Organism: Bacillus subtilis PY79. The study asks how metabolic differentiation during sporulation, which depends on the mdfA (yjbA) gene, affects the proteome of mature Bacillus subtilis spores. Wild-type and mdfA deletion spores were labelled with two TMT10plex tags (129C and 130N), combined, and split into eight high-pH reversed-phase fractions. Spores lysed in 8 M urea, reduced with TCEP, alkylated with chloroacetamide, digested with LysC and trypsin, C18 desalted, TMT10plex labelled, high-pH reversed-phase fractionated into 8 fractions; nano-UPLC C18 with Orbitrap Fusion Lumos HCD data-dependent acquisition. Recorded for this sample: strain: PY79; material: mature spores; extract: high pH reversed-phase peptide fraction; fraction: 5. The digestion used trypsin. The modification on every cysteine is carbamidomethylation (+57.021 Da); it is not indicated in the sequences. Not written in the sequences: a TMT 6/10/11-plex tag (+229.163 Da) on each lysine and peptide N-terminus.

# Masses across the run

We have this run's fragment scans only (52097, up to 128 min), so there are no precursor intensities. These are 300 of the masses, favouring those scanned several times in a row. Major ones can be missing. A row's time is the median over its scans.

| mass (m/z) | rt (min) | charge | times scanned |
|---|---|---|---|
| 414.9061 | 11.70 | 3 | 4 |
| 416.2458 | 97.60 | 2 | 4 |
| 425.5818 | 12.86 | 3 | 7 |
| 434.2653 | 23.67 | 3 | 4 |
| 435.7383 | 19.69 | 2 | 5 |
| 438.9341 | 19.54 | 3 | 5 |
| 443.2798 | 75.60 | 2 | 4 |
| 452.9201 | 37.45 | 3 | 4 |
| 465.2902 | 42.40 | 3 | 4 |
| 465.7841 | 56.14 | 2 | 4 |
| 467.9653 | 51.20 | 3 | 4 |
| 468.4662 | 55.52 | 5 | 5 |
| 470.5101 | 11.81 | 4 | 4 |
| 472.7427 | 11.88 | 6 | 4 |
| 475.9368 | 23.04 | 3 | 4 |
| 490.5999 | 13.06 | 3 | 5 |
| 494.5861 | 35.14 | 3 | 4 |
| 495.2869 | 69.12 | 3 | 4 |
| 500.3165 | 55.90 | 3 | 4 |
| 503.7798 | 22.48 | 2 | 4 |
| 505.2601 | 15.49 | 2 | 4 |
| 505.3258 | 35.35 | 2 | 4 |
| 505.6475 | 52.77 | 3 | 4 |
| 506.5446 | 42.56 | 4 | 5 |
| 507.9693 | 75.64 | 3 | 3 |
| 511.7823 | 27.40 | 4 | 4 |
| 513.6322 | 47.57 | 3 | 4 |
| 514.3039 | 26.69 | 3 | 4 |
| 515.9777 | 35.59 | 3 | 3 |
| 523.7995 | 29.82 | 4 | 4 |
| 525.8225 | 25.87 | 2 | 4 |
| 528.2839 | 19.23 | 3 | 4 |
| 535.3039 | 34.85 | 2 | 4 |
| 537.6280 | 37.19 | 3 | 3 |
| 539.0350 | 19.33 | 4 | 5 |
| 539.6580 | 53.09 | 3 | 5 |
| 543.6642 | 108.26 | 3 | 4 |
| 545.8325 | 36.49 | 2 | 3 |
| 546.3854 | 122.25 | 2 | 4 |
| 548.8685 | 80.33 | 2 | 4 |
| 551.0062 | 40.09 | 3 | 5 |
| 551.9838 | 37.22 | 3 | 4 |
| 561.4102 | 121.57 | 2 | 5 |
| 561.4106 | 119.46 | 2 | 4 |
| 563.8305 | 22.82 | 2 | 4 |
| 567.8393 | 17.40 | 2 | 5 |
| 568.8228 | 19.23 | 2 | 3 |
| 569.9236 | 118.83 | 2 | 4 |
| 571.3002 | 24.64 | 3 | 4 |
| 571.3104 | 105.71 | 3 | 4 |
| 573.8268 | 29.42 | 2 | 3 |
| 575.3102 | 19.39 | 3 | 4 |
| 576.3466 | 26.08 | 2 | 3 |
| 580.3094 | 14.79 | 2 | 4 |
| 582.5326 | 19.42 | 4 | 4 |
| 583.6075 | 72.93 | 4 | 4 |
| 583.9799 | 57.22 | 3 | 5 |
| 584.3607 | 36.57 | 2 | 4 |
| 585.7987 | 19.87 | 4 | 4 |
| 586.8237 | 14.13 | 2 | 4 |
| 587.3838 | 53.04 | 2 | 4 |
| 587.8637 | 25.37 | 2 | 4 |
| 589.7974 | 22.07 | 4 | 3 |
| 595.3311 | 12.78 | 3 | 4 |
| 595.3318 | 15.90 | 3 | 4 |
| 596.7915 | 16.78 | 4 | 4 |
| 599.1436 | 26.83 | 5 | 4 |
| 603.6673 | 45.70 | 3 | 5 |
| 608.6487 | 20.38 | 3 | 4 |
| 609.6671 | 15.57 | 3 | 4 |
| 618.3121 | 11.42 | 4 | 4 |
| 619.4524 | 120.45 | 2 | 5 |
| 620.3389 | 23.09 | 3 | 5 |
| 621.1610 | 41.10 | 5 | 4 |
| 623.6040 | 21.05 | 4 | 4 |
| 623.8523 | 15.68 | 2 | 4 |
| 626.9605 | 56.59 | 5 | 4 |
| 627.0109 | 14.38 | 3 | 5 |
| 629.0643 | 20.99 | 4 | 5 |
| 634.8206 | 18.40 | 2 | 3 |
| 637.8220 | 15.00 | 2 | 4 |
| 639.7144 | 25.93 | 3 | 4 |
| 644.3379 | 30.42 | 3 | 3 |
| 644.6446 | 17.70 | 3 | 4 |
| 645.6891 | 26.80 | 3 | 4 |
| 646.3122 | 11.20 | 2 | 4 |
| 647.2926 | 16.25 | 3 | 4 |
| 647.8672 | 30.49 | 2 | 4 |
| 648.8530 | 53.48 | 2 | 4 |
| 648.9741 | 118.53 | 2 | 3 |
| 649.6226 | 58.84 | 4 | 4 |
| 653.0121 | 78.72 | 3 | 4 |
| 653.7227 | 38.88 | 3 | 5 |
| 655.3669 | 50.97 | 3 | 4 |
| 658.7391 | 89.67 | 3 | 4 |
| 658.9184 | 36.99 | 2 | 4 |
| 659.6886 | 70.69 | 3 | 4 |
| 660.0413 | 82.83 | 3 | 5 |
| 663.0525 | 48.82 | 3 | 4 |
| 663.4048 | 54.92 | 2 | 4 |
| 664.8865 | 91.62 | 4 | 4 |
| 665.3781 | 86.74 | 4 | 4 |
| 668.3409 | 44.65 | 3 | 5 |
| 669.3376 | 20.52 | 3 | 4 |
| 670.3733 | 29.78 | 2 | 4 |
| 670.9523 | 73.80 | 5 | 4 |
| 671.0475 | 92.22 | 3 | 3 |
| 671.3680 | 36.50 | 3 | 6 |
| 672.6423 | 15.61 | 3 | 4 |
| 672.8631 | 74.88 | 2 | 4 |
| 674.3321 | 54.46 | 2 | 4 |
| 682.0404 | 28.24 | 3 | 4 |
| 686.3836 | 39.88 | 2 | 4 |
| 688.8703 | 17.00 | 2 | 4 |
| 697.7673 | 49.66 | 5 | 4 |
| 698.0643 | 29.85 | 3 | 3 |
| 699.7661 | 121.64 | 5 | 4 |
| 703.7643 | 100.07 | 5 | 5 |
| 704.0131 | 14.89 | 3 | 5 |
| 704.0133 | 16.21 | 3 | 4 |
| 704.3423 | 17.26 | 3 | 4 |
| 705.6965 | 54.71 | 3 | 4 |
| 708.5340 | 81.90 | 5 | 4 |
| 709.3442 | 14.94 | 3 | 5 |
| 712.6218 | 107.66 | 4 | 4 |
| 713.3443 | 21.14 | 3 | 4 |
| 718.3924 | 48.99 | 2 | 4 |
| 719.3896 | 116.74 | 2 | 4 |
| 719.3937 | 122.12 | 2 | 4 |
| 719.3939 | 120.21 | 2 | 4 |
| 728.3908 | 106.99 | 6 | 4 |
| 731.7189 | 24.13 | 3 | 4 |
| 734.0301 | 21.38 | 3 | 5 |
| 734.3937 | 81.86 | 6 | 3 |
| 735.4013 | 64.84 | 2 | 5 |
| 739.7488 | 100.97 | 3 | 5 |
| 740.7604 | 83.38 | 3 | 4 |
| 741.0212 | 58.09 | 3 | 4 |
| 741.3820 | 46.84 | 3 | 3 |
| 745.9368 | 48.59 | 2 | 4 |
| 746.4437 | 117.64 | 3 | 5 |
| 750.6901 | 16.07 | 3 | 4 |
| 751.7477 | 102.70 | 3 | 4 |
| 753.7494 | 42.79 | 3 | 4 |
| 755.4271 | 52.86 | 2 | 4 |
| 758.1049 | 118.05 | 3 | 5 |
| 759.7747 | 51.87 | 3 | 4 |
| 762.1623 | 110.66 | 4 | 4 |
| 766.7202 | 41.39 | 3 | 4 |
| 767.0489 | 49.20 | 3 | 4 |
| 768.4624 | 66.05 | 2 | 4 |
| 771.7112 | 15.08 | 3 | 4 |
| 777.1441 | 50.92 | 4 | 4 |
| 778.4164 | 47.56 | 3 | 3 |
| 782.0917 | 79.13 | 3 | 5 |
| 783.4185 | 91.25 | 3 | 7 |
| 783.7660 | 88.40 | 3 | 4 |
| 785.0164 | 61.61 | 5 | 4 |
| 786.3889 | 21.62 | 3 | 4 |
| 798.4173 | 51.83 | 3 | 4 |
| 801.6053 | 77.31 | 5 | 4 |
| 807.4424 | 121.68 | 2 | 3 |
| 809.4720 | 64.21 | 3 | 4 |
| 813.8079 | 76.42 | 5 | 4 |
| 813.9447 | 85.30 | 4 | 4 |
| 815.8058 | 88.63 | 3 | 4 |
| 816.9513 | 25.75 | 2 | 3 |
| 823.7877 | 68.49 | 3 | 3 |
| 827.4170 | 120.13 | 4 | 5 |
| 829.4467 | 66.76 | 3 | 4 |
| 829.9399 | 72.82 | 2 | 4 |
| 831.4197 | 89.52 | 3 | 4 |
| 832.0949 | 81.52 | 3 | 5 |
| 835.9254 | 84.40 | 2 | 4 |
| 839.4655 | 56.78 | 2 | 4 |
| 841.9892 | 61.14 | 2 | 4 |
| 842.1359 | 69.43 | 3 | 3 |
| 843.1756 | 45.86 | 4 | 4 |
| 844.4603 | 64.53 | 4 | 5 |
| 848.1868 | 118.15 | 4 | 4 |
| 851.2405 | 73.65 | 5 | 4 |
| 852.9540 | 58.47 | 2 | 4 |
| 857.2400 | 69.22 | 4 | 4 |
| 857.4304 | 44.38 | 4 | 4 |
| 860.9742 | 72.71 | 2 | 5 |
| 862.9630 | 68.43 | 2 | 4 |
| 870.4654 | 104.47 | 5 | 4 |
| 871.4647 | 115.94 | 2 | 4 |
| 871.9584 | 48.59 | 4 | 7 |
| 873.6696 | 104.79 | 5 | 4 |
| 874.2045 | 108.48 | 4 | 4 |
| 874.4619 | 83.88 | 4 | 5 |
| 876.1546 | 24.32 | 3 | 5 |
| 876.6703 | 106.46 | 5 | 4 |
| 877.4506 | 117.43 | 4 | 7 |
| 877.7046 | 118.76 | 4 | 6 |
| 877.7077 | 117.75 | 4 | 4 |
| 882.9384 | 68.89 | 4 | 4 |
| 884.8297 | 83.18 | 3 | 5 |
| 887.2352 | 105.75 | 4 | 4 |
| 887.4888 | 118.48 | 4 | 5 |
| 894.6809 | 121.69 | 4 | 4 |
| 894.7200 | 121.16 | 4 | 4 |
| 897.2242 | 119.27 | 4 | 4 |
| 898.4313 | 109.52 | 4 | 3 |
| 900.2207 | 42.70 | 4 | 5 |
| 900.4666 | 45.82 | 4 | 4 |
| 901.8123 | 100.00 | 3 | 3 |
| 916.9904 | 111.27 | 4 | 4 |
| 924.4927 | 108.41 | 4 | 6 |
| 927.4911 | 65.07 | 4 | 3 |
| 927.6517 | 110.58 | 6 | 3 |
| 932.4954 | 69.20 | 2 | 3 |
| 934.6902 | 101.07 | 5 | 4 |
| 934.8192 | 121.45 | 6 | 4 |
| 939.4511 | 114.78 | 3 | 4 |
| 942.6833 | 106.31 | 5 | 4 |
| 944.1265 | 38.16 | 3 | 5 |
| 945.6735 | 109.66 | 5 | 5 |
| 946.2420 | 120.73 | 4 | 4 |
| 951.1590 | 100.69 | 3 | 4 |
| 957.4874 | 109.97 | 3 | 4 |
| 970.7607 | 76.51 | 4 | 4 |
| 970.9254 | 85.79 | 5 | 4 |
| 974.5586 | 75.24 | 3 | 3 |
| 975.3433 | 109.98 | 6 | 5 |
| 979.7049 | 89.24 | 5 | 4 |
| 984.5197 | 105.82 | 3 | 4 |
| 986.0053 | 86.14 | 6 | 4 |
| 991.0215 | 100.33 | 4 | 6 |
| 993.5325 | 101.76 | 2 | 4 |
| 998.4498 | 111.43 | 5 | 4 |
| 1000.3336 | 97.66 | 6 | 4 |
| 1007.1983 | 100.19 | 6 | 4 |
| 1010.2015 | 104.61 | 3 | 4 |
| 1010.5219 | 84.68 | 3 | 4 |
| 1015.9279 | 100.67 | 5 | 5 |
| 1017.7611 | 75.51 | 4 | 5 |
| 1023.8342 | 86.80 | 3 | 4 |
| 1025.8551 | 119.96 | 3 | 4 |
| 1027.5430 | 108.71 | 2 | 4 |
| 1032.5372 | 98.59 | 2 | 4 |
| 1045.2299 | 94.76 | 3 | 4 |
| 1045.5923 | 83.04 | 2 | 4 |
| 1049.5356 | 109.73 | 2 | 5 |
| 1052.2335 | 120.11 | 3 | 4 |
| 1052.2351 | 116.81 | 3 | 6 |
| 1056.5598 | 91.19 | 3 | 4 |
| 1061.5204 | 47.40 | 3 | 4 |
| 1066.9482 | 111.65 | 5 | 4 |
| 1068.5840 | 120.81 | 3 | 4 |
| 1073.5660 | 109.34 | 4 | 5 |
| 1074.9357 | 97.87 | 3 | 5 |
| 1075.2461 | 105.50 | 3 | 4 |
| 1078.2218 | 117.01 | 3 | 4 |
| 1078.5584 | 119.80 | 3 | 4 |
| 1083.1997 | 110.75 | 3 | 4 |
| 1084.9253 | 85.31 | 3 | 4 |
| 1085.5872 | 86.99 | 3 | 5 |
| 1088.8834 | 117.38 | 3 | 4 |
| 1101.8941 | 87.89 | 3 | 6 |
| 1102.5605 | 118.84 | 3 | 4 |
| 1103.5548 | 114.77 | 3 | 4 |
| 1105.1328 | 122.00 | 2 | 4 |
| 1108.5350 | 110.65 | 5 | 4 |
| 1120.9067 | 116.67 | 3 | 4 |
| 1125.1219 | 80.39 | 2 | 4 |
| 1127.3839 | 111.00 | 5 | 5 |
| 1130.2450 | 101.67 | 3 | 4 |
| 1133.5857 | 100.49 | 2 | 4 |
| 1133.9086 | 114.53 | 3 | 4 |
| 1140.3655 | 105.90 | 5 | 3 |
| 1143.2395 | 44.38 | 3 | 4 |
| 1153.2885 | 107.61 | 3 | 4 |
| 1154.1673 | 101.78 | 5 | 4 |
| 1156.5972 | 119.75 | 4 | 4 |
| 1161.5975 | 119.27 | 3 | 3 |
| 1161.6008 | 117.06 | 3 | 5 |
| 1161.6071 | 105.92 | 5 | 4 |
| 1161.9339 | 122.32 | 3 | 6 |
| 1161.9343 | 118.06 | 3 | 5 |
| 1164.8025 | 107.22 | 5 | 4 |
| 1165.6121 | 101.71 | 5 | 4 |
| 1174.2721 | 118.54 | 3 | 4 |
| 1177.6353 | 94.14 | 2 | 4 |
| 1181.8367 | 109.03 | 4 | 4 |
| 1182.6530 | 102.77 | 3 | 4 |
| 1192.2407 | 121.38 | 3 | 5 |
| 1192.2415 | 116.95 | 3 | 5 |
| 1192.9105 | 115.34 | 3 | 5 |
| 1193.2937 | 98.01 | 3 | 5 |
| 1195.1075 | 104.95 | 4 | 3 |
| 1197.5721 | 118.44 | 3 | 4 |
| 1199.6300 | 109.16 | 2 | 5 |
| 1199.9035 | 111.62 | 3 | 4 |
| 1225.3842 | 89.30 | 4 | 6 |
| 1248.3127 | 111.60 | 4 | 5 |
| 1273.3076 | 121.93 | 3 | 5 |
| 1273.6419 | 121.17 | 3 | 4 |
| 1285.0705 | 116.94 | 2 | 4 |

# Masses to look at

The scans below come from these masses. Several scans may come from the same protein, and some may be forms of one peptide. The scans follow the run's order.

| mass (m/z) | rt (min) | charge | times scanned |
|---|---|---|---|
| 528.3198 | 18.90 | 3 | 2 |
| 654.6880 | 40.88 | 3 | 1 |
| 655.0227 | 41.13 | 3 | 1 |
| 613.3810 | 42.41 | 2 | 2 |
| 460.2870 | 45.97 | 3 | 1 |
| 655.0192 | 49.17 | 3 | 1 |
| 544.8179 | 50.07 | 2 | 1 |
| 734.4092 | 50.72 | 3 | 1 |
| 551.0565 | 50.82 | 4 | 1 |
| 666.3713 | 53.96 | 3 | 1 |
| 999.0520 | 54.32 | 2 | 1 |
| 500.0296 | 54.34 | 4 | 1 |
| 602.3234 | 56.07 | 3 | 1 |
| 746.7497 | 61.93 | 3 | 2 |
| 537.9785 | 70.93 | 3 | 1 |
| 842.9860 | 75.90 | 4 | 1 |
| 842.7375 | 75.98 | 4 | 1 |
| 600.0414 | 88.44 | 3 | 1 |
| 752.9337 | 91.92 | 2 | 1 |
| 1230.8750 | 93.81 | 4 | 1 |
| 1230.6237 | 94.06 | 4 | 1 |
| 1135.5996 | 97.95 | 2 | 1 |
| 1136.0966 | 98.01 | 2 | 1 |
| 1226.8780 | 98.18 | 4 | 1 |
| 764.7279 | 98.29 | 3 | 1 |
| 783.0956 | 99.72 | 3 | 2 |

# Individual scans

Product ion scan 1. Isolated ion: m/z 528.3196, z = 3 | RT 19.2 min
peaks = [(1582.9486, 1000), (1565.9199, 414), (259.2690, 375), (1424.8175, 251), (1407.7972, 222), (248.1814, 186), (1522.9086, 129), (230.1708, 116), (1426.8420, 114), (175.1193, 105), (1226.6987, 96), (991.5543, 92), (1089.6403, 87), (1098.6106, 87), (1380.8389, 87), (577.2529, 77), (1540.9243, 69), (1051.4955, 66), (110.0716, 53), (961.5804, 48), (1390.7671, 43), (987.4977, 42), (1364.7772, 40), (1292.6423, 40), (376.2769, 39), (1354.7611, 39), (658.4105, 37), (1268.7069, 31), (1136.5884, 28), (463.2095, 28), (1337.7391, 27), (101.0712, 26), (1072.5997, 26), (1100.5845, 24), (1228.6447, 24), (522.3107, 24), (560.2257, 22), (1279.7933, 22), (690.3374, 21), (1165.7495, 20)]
Possible identities: {"VRPPKENER": "more likely than not, 65%", "none of these": "less likely, 35%"}
From: Transcription termination factor Rho (rho, Q03222), if the peptide is right
Peak annotations: {"y1": 175.12, "intact tag": 230.17, "precursor-H2O 3+": 522.31, "y7": 1098.61, "b6": 1165.75, "b7": 1279.79, "precursor": 1582.95}

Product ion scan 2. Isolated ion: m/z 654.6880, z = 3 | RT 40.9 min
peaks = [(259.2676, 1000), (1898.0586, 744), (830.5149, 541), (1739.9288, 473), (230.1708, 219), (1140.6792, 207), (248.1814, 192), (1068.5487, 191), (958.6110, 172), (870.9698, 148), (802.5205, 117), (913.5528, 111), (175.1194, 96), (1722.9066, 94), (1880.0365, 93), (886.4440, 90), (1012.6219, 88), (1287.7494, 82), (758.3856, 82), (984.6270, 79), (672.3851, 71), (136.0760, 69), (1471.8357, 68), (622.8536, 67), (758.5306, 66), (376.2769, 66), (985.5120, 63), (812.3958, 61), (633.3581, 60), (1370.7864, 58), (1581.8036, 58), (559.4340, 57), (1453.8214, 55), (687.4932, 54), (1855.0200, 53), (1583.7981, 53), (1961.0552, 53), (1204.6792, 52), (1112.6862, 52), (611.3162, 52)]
Possible identities: {"KQDM(ox)VQFTTAYR": "almost certain, 99%"}
From: Methylglyoxal synthase (mgsA, P42980)
Peak annotations: {"immonium Y": 136.08, "y1": 175.12, "intact tag": 230.17, "a1": 559.43, "y5": 611.32, "precursor-CH4SO 3+": 633.36, "a2": 687.49, "y6": 758.39, "a3": 802.52, "b3": 830.51, "y7": 886.44, "b4-CH4SO": 913.55, "y8": 985.51, "b5-CH4SO": 1012.62, "y9-CH4SO": 1068.55, "b6-CH4SO": 1140.68, "b6": 1204.68, "b7-CH4SO": 1287.75}

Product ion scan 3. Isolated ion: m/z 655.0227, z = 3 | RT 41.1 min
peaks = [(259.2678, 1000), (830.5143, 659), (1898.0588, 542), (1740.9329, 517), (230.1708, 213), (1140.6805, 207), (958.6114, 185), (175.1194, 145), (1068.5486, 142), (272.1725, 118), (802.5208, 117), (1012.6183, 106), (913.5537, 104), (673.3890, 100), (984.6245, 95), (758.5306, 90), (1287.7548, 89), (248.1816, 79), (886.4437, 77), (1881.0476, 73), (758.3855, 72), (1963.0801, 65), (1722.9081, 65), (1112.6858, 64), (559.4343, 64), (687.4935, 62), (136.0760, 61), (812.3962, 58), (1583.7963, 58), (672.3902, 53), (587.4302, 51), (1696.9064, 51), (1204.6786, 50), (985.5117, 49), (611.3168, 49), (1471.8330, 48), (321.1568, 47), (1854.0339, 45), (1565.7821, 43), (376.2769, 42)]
Possible identities: {"KQDM(ox)VQFTTAYR with an M+1 precursor": "almost certain, 99%"}
From: Methylglyoxal synthase (mgsA, P42980)
Peak annotations: {"immonium Y": 136.08, "y1": 175.12, "intact tag": 230.17, "y2-NH3": 321.16, "a1": 559.43, "b1": 587.43, "y5": 611.32, "a2": 687.49, "y6": 758.39, "a3": 802.52, "b3": 830.51, "y7": 886.44, "b4-CH4SO": 913.55, "y8": 985.51, "b5-CH4SO": 1012.62, "y9-CH4SO": 1068.55, "b6-CH4SO": 1140.68, "b6": 1204.68, "b7-CH4SO": 1287.75}

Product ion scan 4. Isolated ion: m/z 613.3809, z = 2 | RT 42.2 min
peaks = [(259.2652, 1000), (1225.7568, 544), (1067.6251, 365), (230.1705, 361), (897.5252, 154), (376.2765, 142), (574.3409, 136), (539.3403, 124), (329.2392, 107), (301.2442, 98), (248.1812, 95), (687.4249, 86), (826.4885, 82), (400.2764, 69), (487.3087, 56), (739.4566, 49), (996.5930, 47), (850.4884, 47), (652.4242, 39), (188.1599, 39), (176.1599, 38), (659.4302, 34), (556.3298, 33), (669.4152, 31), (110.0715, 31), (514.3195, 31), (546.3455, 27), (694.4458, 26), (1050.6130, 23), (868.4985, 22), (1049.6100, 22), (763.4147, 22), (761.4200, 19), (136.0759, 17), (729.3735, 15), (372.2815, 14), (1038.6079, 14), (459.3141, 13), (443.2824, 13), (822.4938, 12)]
Possible identities: {"VASSIYK": "almost certain, 99%"}
From: Germination-specific N-acetylmuramoyl-L-alanine amidase (cwlD, P50864)
Peak annotations: {"immonium Y": 136.08, "intact tag": 230.17, "a1": 301.24, "b1": 329.24, "a2": 372.28, "y1": 376.28, "b2": 400.28, "a3": 459.31, "b3": 487.31, "y2": 539.34, "a4": 546.35, "b4-H2O": 556.33, "b4": 574.34, "y3": 652.42, "a5": 659.43, "b5-H2O": 669.42, "b5": 687.42, "y4": 739.46, "a6": 822.49, "y5": 826.49, "b6": 850.49, "y6": 897.53, "precursor": 1225.76}

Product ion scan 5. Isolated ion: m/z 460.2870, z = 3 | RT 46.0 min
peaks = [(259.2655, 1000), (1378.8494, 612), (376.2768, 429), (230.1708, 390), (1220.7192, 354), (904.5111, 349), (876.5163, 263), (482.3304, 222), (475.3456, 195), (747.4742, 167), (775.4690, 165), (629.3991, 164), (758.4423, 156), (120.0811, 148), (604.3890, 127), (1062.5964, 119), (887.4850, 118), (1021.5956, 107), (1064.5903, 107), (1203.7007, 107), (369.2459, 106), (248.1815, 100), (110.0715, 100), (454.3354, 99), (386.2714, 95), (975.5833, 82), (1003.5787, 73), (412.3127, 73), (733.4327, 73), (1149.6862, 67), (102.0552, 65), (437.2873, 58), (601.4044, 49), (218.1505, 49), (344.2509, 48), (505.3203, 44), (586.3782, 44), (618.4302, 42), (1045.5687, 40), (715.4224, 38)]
Possible identities: {"RIFEEVK": "about even, 50%", "RLFEEVK": "about even, 50%"}
From: Uncharacterized HTH-type transcriptional regulator YdhC (ydhC, O05494) (or a close relative)
Peak annotations for the first candidate: {"immonium E": 102.06, "immonium F": 120.08, "intact tag": 230.17, "y1": 376.28, "b1": 386.27, "y2": 475.35, "b2-NH3": 482.33, "y3-H2O": 586.38, "y3": 604.39, "a3": 618.43, "b3-NH3": 629.40, "y4-H2O": 715.42, "y4": 733.43, "a4": 747.47, "b4-NH3": 758.44, "b4": 775.47, "a5": 876.52, "b5-NH3": 887.49, "b5": 904.51, "y6-H2O": 975.58, "b6": 1003.58, "precursor": 1378.85}

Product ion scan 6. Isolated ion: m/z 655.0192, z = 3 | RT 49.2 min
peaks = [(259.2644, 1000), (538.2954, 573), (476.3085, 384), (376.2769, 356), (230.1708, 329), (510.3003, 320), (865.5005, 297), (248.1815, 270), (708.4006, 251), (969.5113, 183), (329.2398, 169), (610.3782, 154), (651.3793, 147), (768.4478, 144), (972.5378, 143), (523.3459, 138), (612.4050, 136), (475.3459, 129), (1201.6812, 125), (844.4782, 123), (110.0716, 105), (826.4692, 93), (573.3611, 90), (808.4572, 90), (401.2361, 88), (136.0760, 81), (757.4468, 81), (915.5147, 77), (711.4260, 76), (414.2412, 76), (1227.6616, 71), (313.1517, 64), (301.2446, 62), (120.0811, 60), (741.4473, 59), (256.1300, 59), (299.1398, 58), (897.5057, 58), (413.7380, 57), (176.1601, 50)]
Possible identities: {"NGHIGFNEPGTSFK": "almost certain, 99%"}
From: Glucosamine-6-phosphate deaminase 1 (nagB, O35000)
Peak annotations: {"immonium H": 110.07, "immonium F": 120.08, "intact tag": 230.17, "PGT internal": 256.13, "y1": 376.28, "b2": 401.24, "a3": 510.30, "y2": 523.35, "b3": 538.30, "y3": 610.38, "b4": 651.38, "b5": 708.40, "y4": 711.43, "y5": 768.45, "y6": 865.50, "b7": 969.51}

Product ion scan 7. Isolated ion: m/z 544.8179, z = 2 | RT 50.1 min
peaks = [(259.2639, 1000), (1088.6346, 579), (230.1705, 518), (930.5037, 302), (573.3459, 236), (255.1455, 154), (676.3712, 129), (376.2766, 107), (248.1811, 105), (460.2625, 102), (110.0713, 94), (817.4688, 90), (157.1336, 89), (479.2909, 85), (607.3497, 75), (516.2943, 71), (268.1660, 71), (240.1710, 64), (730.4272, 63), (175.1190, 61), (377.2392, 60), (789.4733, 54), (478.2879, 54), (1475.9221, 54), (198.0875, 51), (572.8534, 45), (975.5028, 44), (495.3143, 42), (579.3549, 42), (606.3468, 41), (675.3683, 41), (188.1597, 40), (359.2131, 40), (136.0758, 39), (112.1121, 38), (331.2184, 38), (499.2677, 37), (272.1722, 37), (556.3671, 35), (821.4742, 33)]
Possible identities: {"ETIPFPR": "almost certain, 99%"}
From: Asparagine--tRNA ligase (asnS, P39772)
Peak annotations: {"y1": 175.12, "intact tag": 230.17, "y2-NH3": 255.15, "y2": 272.17, "a1": 331.22, "b1": 359.21, "b2": 460.26, "y4-NH3": 499.27, "y4": 516.29, "b3": 573.35, "y6": 730.43, "a5": 789.47, "b5": 817.47, "precursor": 1088.63}

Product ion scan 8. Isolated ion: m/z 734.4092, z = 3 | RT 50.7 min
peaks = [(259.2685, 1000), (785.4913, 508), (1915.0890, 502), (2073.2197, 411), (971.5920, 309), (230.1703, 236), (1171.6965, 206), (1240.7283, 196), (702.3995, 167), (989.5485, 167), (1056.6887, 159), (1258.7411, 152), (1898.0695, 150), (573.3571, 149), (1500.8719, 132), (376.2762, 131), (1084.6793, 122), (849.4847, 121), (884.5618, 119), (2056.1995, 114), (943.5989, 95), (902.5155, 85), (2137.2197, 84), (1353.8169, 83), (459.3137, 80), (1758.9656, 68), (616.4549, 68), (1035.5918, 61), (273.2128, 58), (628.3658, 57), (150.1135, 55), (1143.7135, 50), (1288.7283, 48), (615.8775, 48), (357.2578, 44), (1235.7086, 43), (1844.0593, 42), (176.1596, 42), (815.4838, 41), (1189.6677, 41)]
Possible identities: {"M(ox)KDVSISSLENM(ox)K": "highly likely, 90%"}
From: Transcription termination factor Rho (rho, Q03222)
Peak annotations: {"intact tag": 230.17, "y1": 376.28, "y2-CH4SO": 459.31, "y3-CH4SO": 573.36, "y4-CH4SO": 702.40, "b3-CH4SO": 785.49, "y5-CH4SO": 815.48, "b3": 849.48, "b4-CH4SO": 884.56, "y6-CH4SO": 902.52, "b5-CH4SO": 971.59, "y7-CH4SO": 989.55, "b5": 1035.59, "b6-CH4SO": 1084.68, "y9-CH4SO": 1189.67, "b7": 1235.71, "b8-CH4SO": 1258.74, "y10-CH4SO": 1288.73, "b10-CH4SO": 1500.87}

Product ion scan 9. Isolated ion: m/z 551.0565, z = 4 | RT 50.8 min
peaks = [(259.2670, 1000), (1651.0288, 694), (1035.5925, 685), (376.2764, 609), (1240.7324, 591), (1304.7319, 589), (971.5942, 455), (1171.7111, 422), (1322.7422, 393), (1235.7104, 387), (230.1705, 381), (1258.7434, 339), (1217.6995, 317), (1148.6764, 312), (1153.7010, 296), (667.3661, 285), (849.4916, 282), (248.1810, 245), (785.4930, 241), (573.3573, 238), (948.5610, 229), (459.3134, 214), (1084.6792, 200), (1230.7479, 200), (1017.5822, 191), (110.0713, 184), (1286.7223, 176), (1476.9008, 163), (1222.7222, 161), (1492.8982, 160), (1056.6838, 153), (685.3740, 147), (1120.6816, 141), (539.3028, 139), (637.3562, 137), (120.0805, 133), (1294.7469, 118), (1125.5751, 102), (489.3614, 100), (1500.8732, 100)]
The same neutral mass as scan 8, at another charge and at about the same time. The peaks in common include scan 8's b3, b5, b7 and y1.
Possible identities: {"M(ox)KDVSISSLENM(ox)K": "almost certain, 99%"}
From: Transcription termination factor Rho (rho, Q03222)
Peak annotations: {"intact tag": 230.17, "y1": 376.28, "y2-CH4SO": 459.31, "y3-CH4SO": 573.36, "y3": 637.36, "b3-CH4SO": 785.49, "b3": 849.49, "b4": 948.56, "b5-CH4SO": 971.59, "b5-H2O": 1017.58, "b5": 1035.59, "b6-CH4SO": 1084.68, "a6": 1120.68, "b6": 1148.68, "b7-CH4SO": 1171.71, "b7-H2O": 1217.70, "b7": 1235.71, "b8-CH4SO": 1258.74, "a8": 1294.75, "b8-H2O": 1304.73, "b8": 1322.74, "b10-CH4SO": 1500.87}

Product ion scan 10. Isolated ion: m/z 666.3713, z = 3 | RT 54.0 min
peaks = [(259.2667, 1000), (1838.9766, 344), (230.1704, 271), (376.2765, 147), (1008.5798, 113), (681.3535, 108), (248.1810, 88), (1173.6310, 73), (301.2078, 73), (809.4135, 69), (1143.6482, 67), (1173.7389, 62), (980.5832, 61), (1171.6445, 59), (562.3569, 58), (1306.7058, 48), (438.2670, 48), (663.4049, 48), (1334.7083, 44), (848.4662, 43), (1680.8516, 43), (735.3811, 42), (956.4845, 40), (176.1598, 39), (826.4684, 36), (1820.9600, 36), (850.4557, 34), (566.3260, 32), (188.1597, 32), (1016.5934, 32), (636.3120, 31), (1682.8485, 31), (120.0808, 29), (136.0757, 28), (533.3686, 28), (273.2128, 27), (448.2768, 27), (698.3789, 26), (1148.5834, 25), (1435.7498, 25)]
Possible identities: {"YKEEYYTWK": "almost certain, 99%"}
From: Uncharacterized protein YnzH (ynzH, O31802)
Peak annotations: {"immonium Y": 136.08, "intact tag": 230.17, "y1": 376.28, "y2": 562.36, "y3": 663.40, "y4": 826.47, "a4": 980.58, "b4": 1008.58, "a5": 1143.65, "b5": 1171.64, "a6": 1306.71, "b6": 1334.71, "b7": 1435.75}
Probable co-eluting peptide: AHQDQFQLVSM(ox)SFGR [z=3] - b2 438.27, b3 566.33, b4 681.35, b5 809.41, b6 956.48

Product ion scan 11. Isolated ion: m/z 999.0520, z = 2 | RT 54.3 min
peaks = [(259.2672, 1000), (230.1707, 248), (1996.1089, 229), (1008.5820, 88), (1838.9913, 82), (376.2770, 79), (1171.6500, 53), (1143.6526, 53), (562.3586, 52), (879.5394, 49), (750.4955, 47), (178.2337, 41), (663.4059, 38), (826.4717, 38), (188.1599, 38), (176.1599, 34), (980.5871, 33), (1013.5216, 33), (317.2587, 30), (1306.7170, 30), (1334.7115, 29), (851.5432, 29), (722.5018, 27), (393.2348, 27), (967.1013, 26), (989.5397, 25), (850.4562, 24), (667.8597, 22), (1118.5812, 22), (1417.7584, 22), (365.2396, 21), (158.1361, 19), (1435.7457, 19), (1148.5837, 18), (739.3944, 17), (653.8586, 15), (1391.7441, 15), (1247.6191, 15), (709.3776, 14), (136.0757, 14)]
Same neutral mass as scan 10, at another charge and at about the same time. The peaks in common include that scan's b4, b5, b6, y1, y2, y3 and y4.
Possible identities: {"YKEEYYTWK": "almost certain, 99%"}
From: Uncharacterized protein YnzH (ynzH, O31802)
Peak annotations: {"immonium Y": 136.08, "intact tag": 230.17, "a1": 365.24, "y1": 376.28, "b1": 393.23, "y2": 562.36, "y3": 663.41, "b6 2+": 667.86, "b7-H2O 2+": 709.38, "a2": 722.50, "b2": 750.50, "y4": 826.47, "a3": 851.54, "b3": 879.54, "a4": 980.59, "y5": 989.54, "b4": 1008.58, "y6": 1118.58, "a5": 1143.65, "b5": 1171.65, "y7": 1247.62, "a6": 1306.72, "b6": 1334.71, "b7-H2O": 1417.76}

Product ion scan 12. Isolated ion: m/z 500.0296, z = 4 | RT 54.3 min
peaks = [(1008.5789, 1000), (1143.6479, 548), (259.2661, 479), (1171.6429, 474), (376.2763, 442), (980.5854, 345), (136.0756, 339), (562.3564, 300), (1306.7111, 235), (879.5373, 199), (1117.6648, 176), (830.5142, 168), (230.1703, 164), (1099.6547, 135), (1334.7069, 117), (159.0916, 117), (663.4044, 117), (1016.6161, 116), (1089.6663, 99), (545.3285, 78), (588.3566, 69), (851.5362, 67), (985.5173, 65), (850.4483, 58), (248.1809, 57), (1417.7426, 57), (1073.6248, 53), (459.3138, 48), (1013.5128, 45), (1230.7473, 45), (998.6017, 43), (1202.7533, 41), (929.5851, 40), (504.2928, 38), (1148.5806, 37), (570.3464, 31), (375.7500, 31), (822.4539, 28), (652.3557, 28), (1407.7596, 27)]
Same neutral mass as scan 11, at another charge and at about the same time. Recurring here: scan 11's b3, b4, b5, b6, y1, y2 and y3.
Possible identities: {"YKEEYYTWK": "almost certain, 99%"}
From: Uncharacterized protein YnzH (ynzH, O31802)
Peak annotations: {"immonium Y": 136.08, "immonium W": 159.09, "intact tag": 230.17, "b2 2+": 375.75, "y1": 376.28, "y2-NH3": 545.33, "y2": 562.36, "y3": 663.40, "a3": 851.54, "b3": 879.54, "a4": 980.59, "b4": 1008.58, "a5": 1143.65, "b5": 1171.64, "a6": 1306.71, "b6": 1334.71, "b7-H2O": 1417.74}
Probable co-eluting peptide: KQDVSTLIEM(ox)K [z=4] - y3 652.36, b3 830.51, b4 929.59, b5 1016.62, b6 1117.66, b7 1230.75

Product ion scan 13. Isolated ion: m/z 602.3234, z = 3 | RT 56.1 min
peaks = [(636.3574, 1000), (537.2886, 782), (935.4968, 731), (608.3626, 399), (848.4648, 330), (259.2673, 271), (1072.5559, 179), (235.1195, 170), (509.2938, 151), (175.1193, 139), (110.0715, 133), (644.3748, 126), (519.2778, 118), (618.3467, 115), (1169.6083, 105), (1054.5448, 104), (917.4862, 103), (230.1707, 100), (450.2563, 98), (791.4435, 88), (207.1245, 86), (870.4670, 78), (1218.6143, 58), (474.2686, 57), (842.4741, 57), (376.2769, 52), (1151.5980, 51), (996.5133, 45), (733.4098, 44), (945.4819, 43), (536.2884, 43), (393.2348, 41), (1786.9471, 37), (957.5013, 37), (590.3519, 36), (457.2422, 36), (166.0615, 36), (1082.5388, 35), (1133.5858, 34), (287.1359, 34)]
Possible identities: {"YGSVPHSGFGLGLER": "almost certain, 99%"}
From: Asparagine--tRNA ligase (asnS, P39772)
Peak annotations: {"immonium H": 110.07, "y1": 175.12, "PH-CO internal": 207.12, "intact tag": 230.17, "PH internal": 235.12, "y2-NH3": 287.14, "b1": 393.23, "b2": 450.26, "y4-NH3": 457.24, "y4": 474.27, "a3": 509.29, "b3-H2O": 519.28, "b3": 537.29, "a4": 608.36, "b4-H2O": 618.35, "b4": 636.36, "y6": 644.37, "b5": 733.41, "y7": 791.44, "a6": 842.47, "y8": 848.46, "b6": 870.47, "y9-H2O": 917.49, "y9": 935.50, "b7": 957.50, "b8-H2O": 996.51, "y10-H2O": 1054.54, "y10": 1072.56, "y11-H2O": 1151.60, "y11": 1169.61, "b10": 1218.61}

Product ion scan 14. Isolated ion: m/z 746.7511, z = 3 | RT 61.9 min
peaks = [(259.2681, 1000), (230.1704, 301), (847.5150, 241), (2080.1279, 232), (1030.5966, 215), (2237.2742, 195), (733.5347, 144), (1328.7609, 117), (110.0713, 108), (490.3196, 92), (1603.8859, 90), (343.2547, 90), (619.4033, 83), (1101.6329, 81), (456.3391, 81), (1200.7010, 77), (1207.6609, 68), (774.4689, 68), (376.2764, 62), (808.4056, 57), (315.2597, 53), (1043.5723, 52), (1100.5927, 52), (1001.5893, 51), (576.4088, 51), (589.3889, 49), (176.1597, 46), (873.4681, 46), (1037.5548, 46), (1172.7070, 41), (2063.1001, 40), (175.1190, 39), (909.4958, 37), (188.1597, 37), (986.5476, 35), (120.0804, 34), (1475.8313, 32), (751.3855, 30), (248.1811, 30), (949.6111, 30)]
Possible identities: {"IIYLDPGHGGPDGGAVGGK": "almost certain, 99%"}
From: Germination-specific N-acetylmuramoyl-L-alanine amidase (cwlD, P50864)
Peak annotations: {"immonium H": 110.07, "intact tag": 230.17, "a1": 315.26, "b1": 343.25, "y1": 376.28, "b2": 456.34, "y3": 490.32, "y4": 589.39, "b3": 619.40, "y7": 774.47, "b5": 847.52, "y9": 986.55, "b7": 1001.59, "y10": 1043.57, "y11": 1100.59}

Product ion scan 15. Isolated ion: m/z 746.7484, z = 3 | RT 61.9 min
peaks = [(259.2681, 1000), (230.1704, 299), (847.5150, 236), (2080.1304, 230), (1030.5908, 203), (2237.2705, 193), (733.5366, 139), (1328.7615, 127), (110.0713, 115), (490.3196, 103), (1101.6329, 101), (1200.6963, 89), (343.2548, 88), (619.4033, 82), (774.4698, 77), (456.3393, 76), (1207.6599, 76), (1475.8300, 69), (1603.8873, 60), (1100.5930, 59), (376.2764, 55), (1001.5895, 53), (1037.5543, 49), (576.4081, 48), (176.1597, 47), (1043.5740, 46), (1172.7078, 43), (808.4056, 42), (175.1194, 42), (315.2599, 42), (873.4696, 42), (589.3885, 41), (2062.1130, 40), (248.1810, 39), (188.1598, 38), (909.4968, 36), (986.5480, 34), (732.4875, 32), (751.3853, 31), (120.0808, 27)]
The same precursor as scan 14 and at about the same time. The peaks in common include that scan's b7, y1, y3, y4, y7, y9, y10 and y11.
Possible identities: {"IIYLDPGHGGPDGGAVGGK": "almost certain, 99%"}
From: Germination-specific N-acetylmuramoyl-L-alanine amidase (cwlD, P50864)
Peak annotations: {"immonium H": 110.07, "intact tag": 230.17, "a1": 315.26, "b1": 343.25, "y1": 376.28, "b2": 456.34, "y3": 490.32, "y4": 589.39, "b3": 619.40, "b4": 732.49, "y7": 774.47, "b5": 847.52, "y9": 986.55, "b7": 1001.59, "y10": 1043.57, "y11": 1100.59}

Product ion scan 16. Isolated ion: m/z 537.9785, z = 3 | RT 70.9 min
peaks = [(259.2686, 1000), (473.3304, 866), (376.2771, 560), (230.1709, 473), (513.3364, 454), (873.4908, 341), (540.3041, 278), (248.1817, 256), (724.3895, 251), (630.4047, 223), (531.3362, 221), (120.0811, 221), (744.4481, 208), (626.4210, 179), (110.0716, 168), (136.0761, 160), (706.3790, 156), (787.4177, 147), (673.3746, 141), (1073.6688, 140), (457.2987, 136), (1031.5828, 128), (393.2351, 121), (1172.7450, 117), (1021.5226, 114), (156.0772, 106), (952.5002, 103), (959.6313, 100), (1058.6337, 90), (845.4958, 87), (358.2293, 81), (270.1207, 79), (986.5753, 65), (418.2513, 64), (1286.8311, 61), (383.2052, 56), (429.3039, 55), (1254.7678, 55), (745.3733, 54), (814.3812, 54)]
Possible identities: {"YFPSIDSVPK with an M+1 precursor": "almost certain, 99%"}
From: Glucosamine-6-phosphate deaminase 1 (nagB, O35000)
Peak annotations: {"immonium F": 120.08, "immonium Y": 136.08, "intact tag": 230.17, "y1": 376.28, "b1": 393.24, "y2": 473.33, "b2": 540.30, "b4-H2O": 706.38, "b4": 724.39, "b6": 952.50, "b7-H2O": 1021.52}

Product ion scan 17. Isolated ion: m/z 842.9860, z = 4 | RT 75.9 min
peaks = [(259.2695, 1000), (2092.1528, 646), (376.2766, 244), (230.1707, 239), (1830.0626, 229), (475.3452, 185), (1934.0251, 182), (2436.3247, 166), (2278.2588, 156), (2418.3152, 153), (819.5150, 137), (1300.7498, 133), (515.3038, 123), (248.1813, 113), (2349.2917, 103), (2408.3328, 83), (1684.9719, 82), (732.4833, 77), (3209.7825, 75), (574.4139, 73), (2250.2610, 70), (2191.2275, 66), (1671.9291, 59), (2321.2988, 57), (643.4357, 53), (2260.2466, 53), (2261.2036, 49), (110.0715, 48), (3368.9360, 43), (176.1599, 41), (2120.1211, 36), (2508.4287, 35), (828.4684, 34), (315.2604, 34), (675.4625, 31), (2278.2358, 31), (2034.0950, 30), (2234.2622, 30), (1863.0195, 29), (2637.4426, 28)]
Possible identities: {"GIDLAEKDGKDFDVSASLSGTVVK with an M+1 precursor": "almost certain, 99%"}
From: Stage II sporulation protein Q (spoIIQ, P71044)
Peak annotations: {"intact tag": 230.17, "y1": 376.28, "y2": 475.35, "b3": 515.30, "y3": 574.41, "y4": 675.46, "y5": 732.48, "y6": 819.52, "b6": 828.47, "b8": 1300.75, "b11": 1830.06, "b13": 2092.15, "b14": 2191.23, "a15": 2250.26, "b15-H2O": 2260.25, "b15": 2278.26, "a16": 2321.30, "b16": 2349.29, "a17": 2408.33, "b17-H2O": 2418.32, "b17": 2436.32}

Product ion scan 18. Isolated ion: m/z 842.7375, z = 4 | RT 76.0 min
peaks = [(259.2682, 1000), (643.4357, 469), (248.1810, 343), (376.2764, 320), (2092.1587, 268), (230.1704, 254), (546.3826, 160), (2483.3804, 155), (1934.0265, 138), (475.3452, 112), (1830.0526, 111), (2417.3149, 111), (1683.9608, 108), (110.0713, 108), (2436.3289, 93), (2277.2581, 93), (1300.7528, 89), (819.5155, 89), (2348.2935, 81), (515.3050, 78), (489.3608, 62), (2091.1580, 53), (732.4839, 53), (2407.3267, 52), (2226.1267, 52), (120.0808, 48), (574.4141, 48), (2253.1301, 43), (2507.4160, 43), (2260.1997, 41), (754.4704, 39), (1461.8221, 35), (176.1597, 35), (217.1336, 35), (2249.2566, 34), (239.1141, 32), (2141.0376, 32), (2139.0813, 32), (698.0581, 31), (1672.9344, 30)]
Possible identities: {"GIDLAEKDGKDFDVSASLSGTVVK": "highly likely, 90%"}
From: Stage II sporulation protein Q (spoIIQ, P71044)
Peak annotations: {"immonium F": 120.08, "intact tag": 230.17, "y1": 376.28, "y2": 475.35, "b3": 515.31, "y3": 574.41, "b13 3+": 698.06, "y5": 732.48, "y6": 819.52, "b8": 1300.75, "b11": 1830.05, "b13": 2092.16, "b17": 2436.33}

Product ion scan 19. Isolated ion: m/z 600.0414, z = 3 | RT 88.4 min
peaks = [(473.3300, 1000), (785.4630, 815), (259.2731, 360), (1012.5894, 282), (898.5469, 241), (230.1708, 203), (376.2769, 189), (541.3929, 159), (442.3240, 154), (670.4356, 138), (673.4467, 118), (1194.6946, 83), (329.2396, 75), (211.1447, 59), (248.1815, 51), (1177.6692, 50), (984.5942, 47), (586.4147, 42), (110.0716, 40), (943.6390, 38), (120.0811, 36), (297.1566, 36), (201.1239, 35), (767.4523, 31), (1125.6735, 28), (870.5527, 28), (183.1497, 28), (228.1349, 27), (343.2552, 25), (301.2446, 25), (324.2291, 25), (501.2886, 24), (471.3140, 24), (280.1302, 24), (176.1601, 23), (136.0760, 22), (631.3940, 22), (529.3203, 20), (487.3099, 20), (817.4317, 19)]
Possible identities: {"VIVEDLNISIPK": "almost certain, 99%"}
From: Iron(3+)-hydroxamate import ATP-binding protein FhuC (fhuC, P49938)
Peak annotations: {"IP-CO internal": 183.15, "IS internal": 201.12, "IP internal": 211.14, "LN internal": 228.13, "intact tag": 230.17, "a1": 301.24, "b1": 329.24, "y1": 376.28, "b2": 442.32, "y2": 473.33, "b3": 541.39, "y3": 586.41, "b4": 670.44, "y4": 673.45, "b5-H2O": 767.45, "b5": 785.46, "a6": 870.55, "b6": 898.55, "a7": 984.59, "b7": 1012.59, "b8": 1125.67, "b9-H2O": 1194.69}

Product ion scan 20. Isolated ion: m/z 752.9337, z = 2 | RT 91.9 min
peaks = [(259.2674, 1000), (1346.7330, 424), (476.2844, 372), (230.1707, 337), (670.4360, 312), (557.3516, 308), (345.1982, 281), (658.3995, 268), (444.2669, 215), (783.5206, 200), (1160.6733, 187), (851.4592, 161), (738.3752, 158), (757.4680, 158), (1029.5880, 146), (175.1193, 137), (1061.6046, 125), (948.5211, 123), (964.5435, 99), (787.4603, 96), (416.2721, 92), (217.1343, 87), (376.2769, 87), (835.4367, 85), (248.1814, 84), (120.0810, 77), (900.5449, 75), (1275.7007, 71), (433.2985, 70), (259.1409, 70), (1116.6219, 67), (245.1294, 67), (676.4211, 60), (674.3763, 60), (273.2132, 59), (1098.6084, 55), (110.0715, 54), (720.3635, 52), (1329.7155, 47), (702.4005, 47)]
Possible identities: {"DVIILMDSITR": "almost certain, 99%"}
From: Transcription termination factor Rho (rho, Q03222)
Peak annotations: {"y1": 175.12, "intact tag": 230.17, "y2-NH3": 259.14, "b1": 345.20, "a2": 416.27, "b2": 444.27, "y4": 476.28, "b3": 557.35, "b4": 670.44, "b5": 783.52, "y7": 835.44, "y8": 948.52, "b7": 1029.59, "y9": 1061.60, "b8-H2O": 1098.61, "b8": 1116.62, "y10": 1160.67}

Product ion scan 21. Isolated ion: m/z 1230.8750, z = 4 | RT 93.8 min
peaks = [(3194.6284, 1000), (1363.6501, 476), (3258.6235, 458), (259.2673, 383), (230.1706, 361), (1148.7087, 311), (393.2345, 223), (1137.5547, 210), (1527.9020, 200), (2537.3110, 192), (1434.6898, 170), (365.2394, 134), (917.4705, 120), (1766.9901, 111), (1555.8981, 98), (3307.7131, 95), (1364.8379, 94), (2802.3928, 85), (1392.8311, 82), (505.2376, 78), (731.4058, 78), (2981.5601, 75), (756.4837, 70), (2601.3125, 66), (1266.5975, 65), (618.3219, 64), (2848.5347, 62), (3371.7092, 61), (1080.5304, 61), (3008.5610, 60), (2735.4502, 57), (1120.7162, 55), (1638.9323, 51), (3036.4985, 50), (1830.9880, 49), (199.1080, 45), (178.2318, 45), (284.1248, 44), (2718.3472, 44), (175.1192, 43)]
Possible identities: {"YPTSLKPFYM(ox)QPASDREDVVLCADLIAPEGYGEIIGGSER with an M+2 precursor": "highly likely, 90%"}
From: Asparagine--tRNA ligase (asnS, P39772)
Peak annotations: {"y1": 175.12, "PT internal": 199.11, "intact tag": 230.17, "PEG internal": 284.12, "a1": 365.24, "b1": 393.23, "y5": 505.24, "y6": 618.32, "y7": 731.41, "PTSLK internal": 756.48, "y9": 917.47, "y10": 1080.53, "a6": 1120.72, "y11": 1137.55, "b6": 1148.71, "y12": 1266.60, "y13": 1363.65, "a8": 1364.84, "b8": 1392.83, "y14": 1434.69, "a9": 1527.90, "b9": 1555.90, "b10-CH4SO": 1638.93, "b11-CH4SO": 1766.99, "b11": 1830.99, "b18-CH4SO": 2537.31, "b18": 2601.31, "y25": 2718.35, "b20-CH4SO": 2735.45, "b21-CH4SO": 2848.53, "b22-CH4SO": 3008.56, "b24-CH4SO": 3194.63, "b24": 3258.62, "b25-CH4SO": 3307.71, "b25": 3371.71}

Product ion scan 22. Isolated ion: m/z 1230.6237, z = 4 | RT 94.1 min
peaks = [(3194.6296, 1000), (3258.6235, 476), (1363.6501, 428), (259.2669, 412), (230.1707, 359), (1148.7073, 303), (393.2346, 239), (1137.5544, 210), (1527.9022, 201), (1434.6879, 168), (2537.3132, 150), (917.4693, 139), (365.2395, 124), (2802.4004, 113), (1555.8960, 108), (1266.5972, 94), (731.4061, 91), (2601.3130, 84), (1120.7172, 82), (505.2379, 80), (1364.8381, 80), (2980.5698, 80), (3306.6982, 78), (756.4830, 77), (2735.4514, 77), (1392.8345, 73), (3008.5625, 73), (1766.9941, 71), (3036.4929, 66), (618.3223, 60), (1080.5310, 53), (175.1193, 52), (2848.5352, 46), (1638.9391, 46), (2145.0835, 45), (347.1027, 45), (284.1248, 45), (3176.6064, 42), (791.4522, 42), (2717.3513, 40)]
Possible identities: {"YPTSLKPFYM(ox)QPASDREDVVLCADLIAPEGYGEIIGGSER with an M+1 precursor": "highly likely, 90%"}
From: Asparagine--tRNA ligase (asnS, P39772)
Peak annotations: {"y1": 175.12, "intact tag": 230.17, "PEG internal": 284.12, "CAD internal": 347.10, "a1": 365.24, "b1": 393.23, "y5": 505.24, "y6": 618.32, "y7": 731.41, "PTSLK internal": 756.48, "b5": 791.45, "y9": 917.47, "y10": 1080.53, "a6": 1120.72, "y11": 1137.55, "b6": 1148.71, "y12": 1266.60, "y13": 1363.65, "a8": 1364.84, "b8": 1392.83, "y14": 1434.69, "a9": 1527.90, "b9": 1555.90, "b10-CH4SO": 1638.94, "b11-CH4SO": 1766.99, "b18-CH4SO": 2537.31, "b18": 2601.31, "b20-CH4SO": 2735.45, "b21-CH4SO": 2848.54, "b22-CH4SO": 3008.56, "b24-CH4SO": 3194.63, "b24": 3258.62}

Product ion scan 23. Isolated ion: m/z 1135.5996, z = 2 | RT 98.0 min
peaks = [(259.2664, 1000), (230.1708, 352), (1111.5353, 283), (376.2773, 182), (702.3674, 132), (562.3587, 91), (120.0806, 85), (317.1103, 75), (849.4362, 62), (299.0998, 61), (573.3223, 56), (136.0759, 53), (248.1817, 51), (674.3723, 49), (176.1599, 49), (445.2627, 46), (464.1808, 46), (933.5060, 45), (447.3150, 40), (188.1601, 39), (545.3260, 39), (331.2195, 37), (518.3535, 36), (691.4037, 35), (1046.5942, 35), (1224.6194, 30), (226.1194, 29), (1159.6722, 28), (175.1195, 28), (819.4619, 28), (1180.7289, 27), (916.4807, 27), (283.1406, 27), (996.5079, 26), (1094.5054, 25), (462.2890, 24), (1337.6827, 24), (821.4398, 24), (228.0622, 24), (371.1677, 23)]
Possible identities: {"TNQEFFDILNQEWK": "almost certain, 99%"}
From: Transcription termination factor Rho (rho, Q03222)
Peak annotations: {"immonium F": 120.08, "intact tag": 230.17, "b1": 331.22, "y1": 376.28, "b2": 445.26, "a3": 545.33, "y2": 562.36, "b3": 573.32, "y3-NH3": 674.37, "y3": 691.40, "b4": 702.37, "y4": 819.46, "a5": 821.44, "b5": 849.44, "y5-NH3": 916.48, "y5": 933.51, "b6": 996.51, "y6": 1046.59, "b7-NH3": 1094.51, "b7": 1111.54, "y7": 1159.67, "b8": 1224.62}

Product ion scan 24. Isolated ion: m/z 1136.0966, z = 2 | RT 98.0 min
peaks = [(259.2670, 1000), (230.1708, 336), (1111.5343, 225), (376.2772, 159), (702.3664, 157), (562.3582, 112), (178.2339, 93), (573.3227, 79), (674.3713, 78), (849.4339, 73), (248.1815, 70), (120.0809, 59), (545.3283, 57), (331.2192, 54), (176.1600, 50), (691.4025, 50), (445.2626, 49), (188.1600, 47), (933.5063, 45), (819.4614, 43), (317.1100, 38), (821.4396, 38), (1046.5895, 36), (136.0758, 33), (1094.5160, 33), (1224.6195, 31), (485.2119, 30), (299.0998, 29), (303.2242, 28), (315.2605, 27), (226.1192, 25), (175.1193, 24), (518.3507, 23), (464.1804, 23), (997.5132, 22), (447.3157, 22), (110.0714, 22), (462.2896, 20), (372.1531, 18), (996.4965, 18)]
Possible identities: {"TNQEFFDILNQEWK with an M+1 precursor": "almost certain, 99%"}
From: Transcription termination factor Rho (rho, Q03222)
Peak annotations: {"immonium F": 120.08, "intact tag": 230.17, "a1": 303.22, "b1": 331.22, "NQE internal": 372.15, "y1": 376.28, "b2": 445.26, "a3": 545.33, "y2": 562.36, "b3": 573.32, "y3-NH3": 674.37, "y3": 691.40, "b4": 702.37, "y4": 819.46, "a5": 821.44, "b5": 849.43, "y5": 933.51, "b6": 996.50, "y6": 1046.59, "b7-NH3": 1094.52, "b7": 1111.53, "b8": 1224.62}

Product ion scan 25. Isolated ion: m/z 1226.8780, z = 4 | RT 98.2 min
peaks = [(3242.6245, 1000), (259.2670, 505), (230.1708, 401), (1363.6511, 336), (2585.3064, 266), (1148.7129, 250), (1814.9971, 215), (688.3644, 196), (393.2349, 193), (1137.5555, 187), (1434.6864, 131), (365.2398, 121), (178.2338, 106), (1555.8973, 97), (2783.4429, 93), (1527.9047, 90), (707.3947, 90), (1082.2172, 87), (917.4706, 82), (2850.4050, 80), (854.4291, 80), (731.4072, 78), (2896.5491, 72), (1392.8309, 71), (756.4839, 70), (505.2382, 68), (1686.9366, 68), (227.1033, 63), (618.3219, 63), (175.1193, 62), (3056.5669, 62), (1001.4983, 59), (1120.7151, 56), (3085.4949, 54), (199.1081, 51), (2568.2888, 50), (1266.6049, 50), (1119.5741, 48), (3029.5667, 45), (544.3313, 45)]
Possible identities: {"YPTSLKPFYMQPASDREDVVLCADLIAPEGYGEIIGGSER with an M+2 precursor": "almost certain, 99%"}
From: Asparagine--tRNA ligase (asnS, P39772)
Peak annotations: {"y1": 175.12, "PT internal": 199.11, "PE internal": 227.10, "intact tag": 230.17, "a1": 365.24, "b1": 393.23, "y5": 505.24, "y6": 618.32, "y7": 731.41, "PTSLK internal": 756.48, "y9": 917.47, "a6": 1120.72, "y11": 1137.56, "b6": 1148.71, "y12": 1266.60, "y13": 1363.65, "b8": 1392.83, "y14": 1434.69, "a9": 1527.90, "b9": 1555.90, "b10": 1686.94, "b11": 1815.00, "b18-NH3": 2568.29, "b18": 2585.31, "b20": 2783.44, "b21": 2896.55, "b22": 3056.57, "b24": 3242.62}

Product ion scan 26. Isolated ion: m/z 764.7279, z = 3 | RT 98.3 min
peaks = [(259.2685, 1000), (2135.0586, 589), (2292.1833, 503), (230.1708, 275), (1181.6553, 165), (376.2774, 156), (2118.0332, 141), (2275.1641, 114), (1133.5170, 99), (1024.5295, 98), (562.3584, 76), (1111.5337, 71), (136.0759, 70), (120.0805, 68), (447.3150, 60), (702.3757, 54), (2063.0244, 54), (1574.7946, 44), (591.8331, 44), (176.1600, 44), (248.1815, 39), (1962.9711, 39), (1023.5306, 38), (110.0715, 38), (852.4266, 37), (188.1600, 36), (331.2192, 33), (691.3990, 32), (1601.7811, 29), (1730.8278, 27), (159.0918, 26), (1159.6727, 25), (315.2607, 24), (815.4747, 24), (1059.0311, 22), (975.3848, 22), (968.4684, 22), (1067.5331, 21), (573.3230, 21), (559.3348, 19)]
Relative to scan 23, this peptide measures about 21.98 Da heavier. The peaks in common include that scan's b1, b3, y1, y2, y3 and y7. Moved by the same mass: scan 23's b7 to 1133.52.
Possible identities: {"TNQEFFDILNQEWK with a sodium ion in place of a proton (+21.982 Da) (unlocalised)": "more likely than not, 75%", "none of these": "less likely, 25%"}
From: Transcription termination factor Rho (rho, Q03222), if the peptide is right
Peak annotations: {"immonium F": 120.08, "immonium W": 159.09, "intact tag": 230.17, "b1": 331.22, "y1": 376.28, "y2": 562.36, "b3": 573.32, "y3": 691.40, "b7": 1133.52, "y7": 1159.67, "b11": 1601.78, "b12": 1730.83, "precursor": 2292.18}

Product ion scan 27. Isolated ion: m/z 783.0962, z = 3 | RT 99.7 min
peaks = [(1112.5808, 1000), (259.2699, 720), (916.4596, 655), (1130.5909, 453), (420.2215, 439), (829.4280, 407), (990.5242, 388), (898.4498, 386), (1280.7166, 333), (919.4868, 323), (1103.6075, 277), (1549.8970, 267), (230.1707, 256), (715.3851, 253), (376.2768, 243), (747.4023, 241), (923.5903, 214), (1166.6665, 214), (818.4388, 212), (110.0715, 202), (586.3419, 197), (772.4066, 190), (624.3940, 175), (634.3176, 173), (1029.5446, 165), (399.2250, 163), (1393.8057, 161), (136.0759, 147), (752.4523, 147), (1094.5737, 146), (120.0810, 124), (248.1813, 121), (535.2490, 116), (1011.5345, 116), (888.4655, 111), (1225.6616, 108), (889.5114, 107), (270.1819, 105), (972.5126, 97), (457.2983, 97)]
Possible identities: {"NIEEGGSLTILATALVDTGSR with an M+1 precursor": "almost certain, 99%"}
From: Transcription termination factor Rho (rho, Q03222)
Peak annotations: {"intact tag": 230.17, "ALVD internal": 399.23, "y4": 420.22, "b2": 457.30, "y5": 535.25, "b3": 586.34, "y6": 634.32, "b4": 715.39, "y7": 747.40, "b5": 772.41, "y8": 818.44, "b6": 829.43, "a7": 888.47, "b7-H2O": 898.45, "b7": 916.46, "y9": 919.49, "y10-H2O": 972.51, "y10": 990.52, "b8-H2O": 1011.53, "b8": 1029.54, "y11": 1103.61, "b9-H2O": 1112.58, "b9": 1130.59, "b10-H2O": 1225.66}

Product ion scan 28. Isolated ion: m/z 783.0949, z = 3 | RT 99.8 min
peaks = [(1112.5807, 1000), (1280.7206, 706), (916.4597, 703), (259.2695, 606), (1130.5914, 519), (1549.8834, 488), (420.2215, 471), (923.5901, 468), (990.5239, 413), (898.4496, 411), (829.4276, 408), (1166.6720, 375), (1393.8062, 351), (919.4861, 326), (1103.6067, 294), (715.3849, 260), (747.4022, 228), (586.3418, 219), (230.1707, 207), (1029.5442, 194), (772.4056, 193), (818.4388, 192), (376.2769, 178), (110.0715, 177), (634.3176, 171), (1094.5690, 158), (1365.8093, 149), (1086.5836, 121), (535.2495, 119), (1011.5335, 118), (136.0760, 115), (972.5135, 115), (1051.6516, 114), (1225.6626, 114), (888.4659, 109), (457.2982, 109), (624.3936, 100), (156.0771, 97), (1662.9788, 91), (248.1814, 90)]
Possible identities: {"NIEEGGSLTILATALVDTGSR with an M+1 precursor": "almost certain, 99%"}
From: Transcription termination factor Rho (rho, Q03222)
Peak annotations: {"intact tag": 230.17, "y4": 420.22, "b2": 457.30, "y5": 535.25, "b3": 586.34, "y6": 634.32, "b4": 715.38, "y7": 747.40, "b5": 772.41, "y8": 818.44, "b6": 829.43, "a7": 888.47, "b7-H2O": 898.45, "b7": 916.46, "y9": 919.49, "y10-H2O": 972.51, "y10": 990.52, "b8-H2O": 1011.53, "b8": 1029.54, "y11-NH3": 1086.58, "y11": 1103.61, "b9-H2O": 1112.58, "b9": 1130.59, "b10-H2O": 1225.66}

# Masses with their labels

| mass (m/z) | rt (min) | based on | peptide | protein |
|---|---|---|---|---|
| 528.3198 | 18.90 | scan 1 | VRPPKENER (uncertain) | rho, if the peptide is right |
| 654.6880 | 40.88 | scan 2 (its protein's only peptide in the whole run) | KQDM(ox)VQFTTAYR | mgsA (rests on one peptide) |
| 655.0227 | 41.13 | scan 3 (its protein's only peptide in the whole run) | KQDM(ox)VQFTTAYR with an M+1 precursor | mgsA (rests on one peptide) |
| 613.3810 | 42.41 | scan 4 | VASSIYK | cwlD |
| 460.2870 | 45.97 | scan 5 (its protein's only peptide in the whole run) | RIFEEVK (I or L uncertain) | ydhC (or a close relative) (rests on one peptide) |
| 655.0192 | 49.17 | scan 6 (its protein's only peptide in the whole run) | NGHIGFNEPGTSFK | nagB (rests on one peptide) |
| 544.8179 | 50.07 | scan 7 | ETIPFPR | asnS |
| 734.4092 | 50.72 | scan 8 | M(ox)KDVSISSLENM(ox)K | rho |
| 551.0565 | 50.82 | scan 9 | M(ox)KDVSISSLENM(ox)K | rho |
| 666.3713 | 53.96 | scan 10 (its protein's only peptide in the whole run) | YKEEYYTWK | ynzH (rests on one peptide) |
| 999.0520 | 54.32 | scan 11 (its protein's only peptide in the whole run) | YKEEYYTWK | ynzH (rests on one peptide) |
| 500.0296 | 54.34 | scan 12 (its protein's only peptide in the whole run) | YKEEYYTWK | ynzH (rests on one peptide) |
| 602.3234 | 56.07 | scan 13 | YGSVPHSGFGLGLER | asnS |
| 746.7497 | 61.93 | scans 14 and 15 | IIYLDPGHGGPDGGAVGGK | cwlD |
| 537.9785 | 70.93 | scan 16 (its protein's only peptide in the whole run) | YFPSIDSVPK with an M+1 precursor | nagB (rests on one peptide) |
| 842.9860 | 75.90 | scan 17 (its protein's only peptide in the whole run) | GIDLAEKDGKDFDVSASLSGTVVK with an M+1 precursor | spoIIQ (rests on one peptide) |
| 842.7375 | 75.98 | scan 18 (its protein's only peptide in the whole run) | GIDLAEKDGKDFDVSASLSGTVVK | spoIIQ (rests on one peptide) |
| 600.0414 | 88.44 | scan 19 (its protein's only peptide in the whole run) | VIVEDLNISIPK | fhuC (rests on one peptide) |
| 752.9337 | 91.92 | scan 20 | DVIILMDSITR | rho |
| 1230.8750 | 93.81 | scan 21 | YPTSLKPFYM(ox)QPASDREDVVLCADLIAPEGYGEIIGGSER with an M+2 precursor | asnS |
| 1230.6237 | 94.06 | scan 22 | YPTSLKPFYM(ox)QPASDREDVVLCADLIAPEGYGEIIGGSER with an M+1 precursor | asnS |
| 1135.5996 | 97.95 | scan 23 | TNQEFFDILNQEWK | rho |
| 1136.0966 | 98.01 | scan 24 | TNQEFFDILNQEWK with an M+1 precursor | rho |
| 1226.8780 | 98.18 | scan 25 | YPTSLKPFYMQPASDREDVVLCADLIAPEGYGEIIGGSER with an M+2 precursor | asnS |
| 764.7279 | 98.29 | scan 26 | TNQEFFDILNQEWK, carrying a sodium ion in place of a proton (+21.982 Da) at an undetermined site (uncertain) | rho, if the peptide is right |
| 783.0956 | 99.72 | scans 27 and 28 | NIEEGGSLTILATALVDTGSR with an M+1 precursor | rho |

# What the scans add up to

- Scans 4, 14 and 15: 2 peptides of Germination-specific N-acetylmuramoyl-L-alanine amidase (cwlD, P50864). These scans cover residues 42-60 and 217-223 of its 237 residues.
- Scans 6 and 16: 2 peptides of Glucosamine-6-phosphate deaminase 1 (nagB, O35000). These scans cover residues 136-149 and 168-177 of its 242 residues.
- Scans 7, 13, 21, 22 and 25: 3 peptides of Asparagine--tRNA ligase (asnS, P39772). These scans cover residues 321-360, 390-404 and 417-423 of its 430 residues.
- Scans 8, 9, 20, 23, 24, 27 and 28: 4 peptides of Transcription termination factor Rho (rho, Q03222). These scans cover residues 1-13, 258-268, 305-325 and 405-418 of its 427 residues. Scans 1 and 26 may belong here too.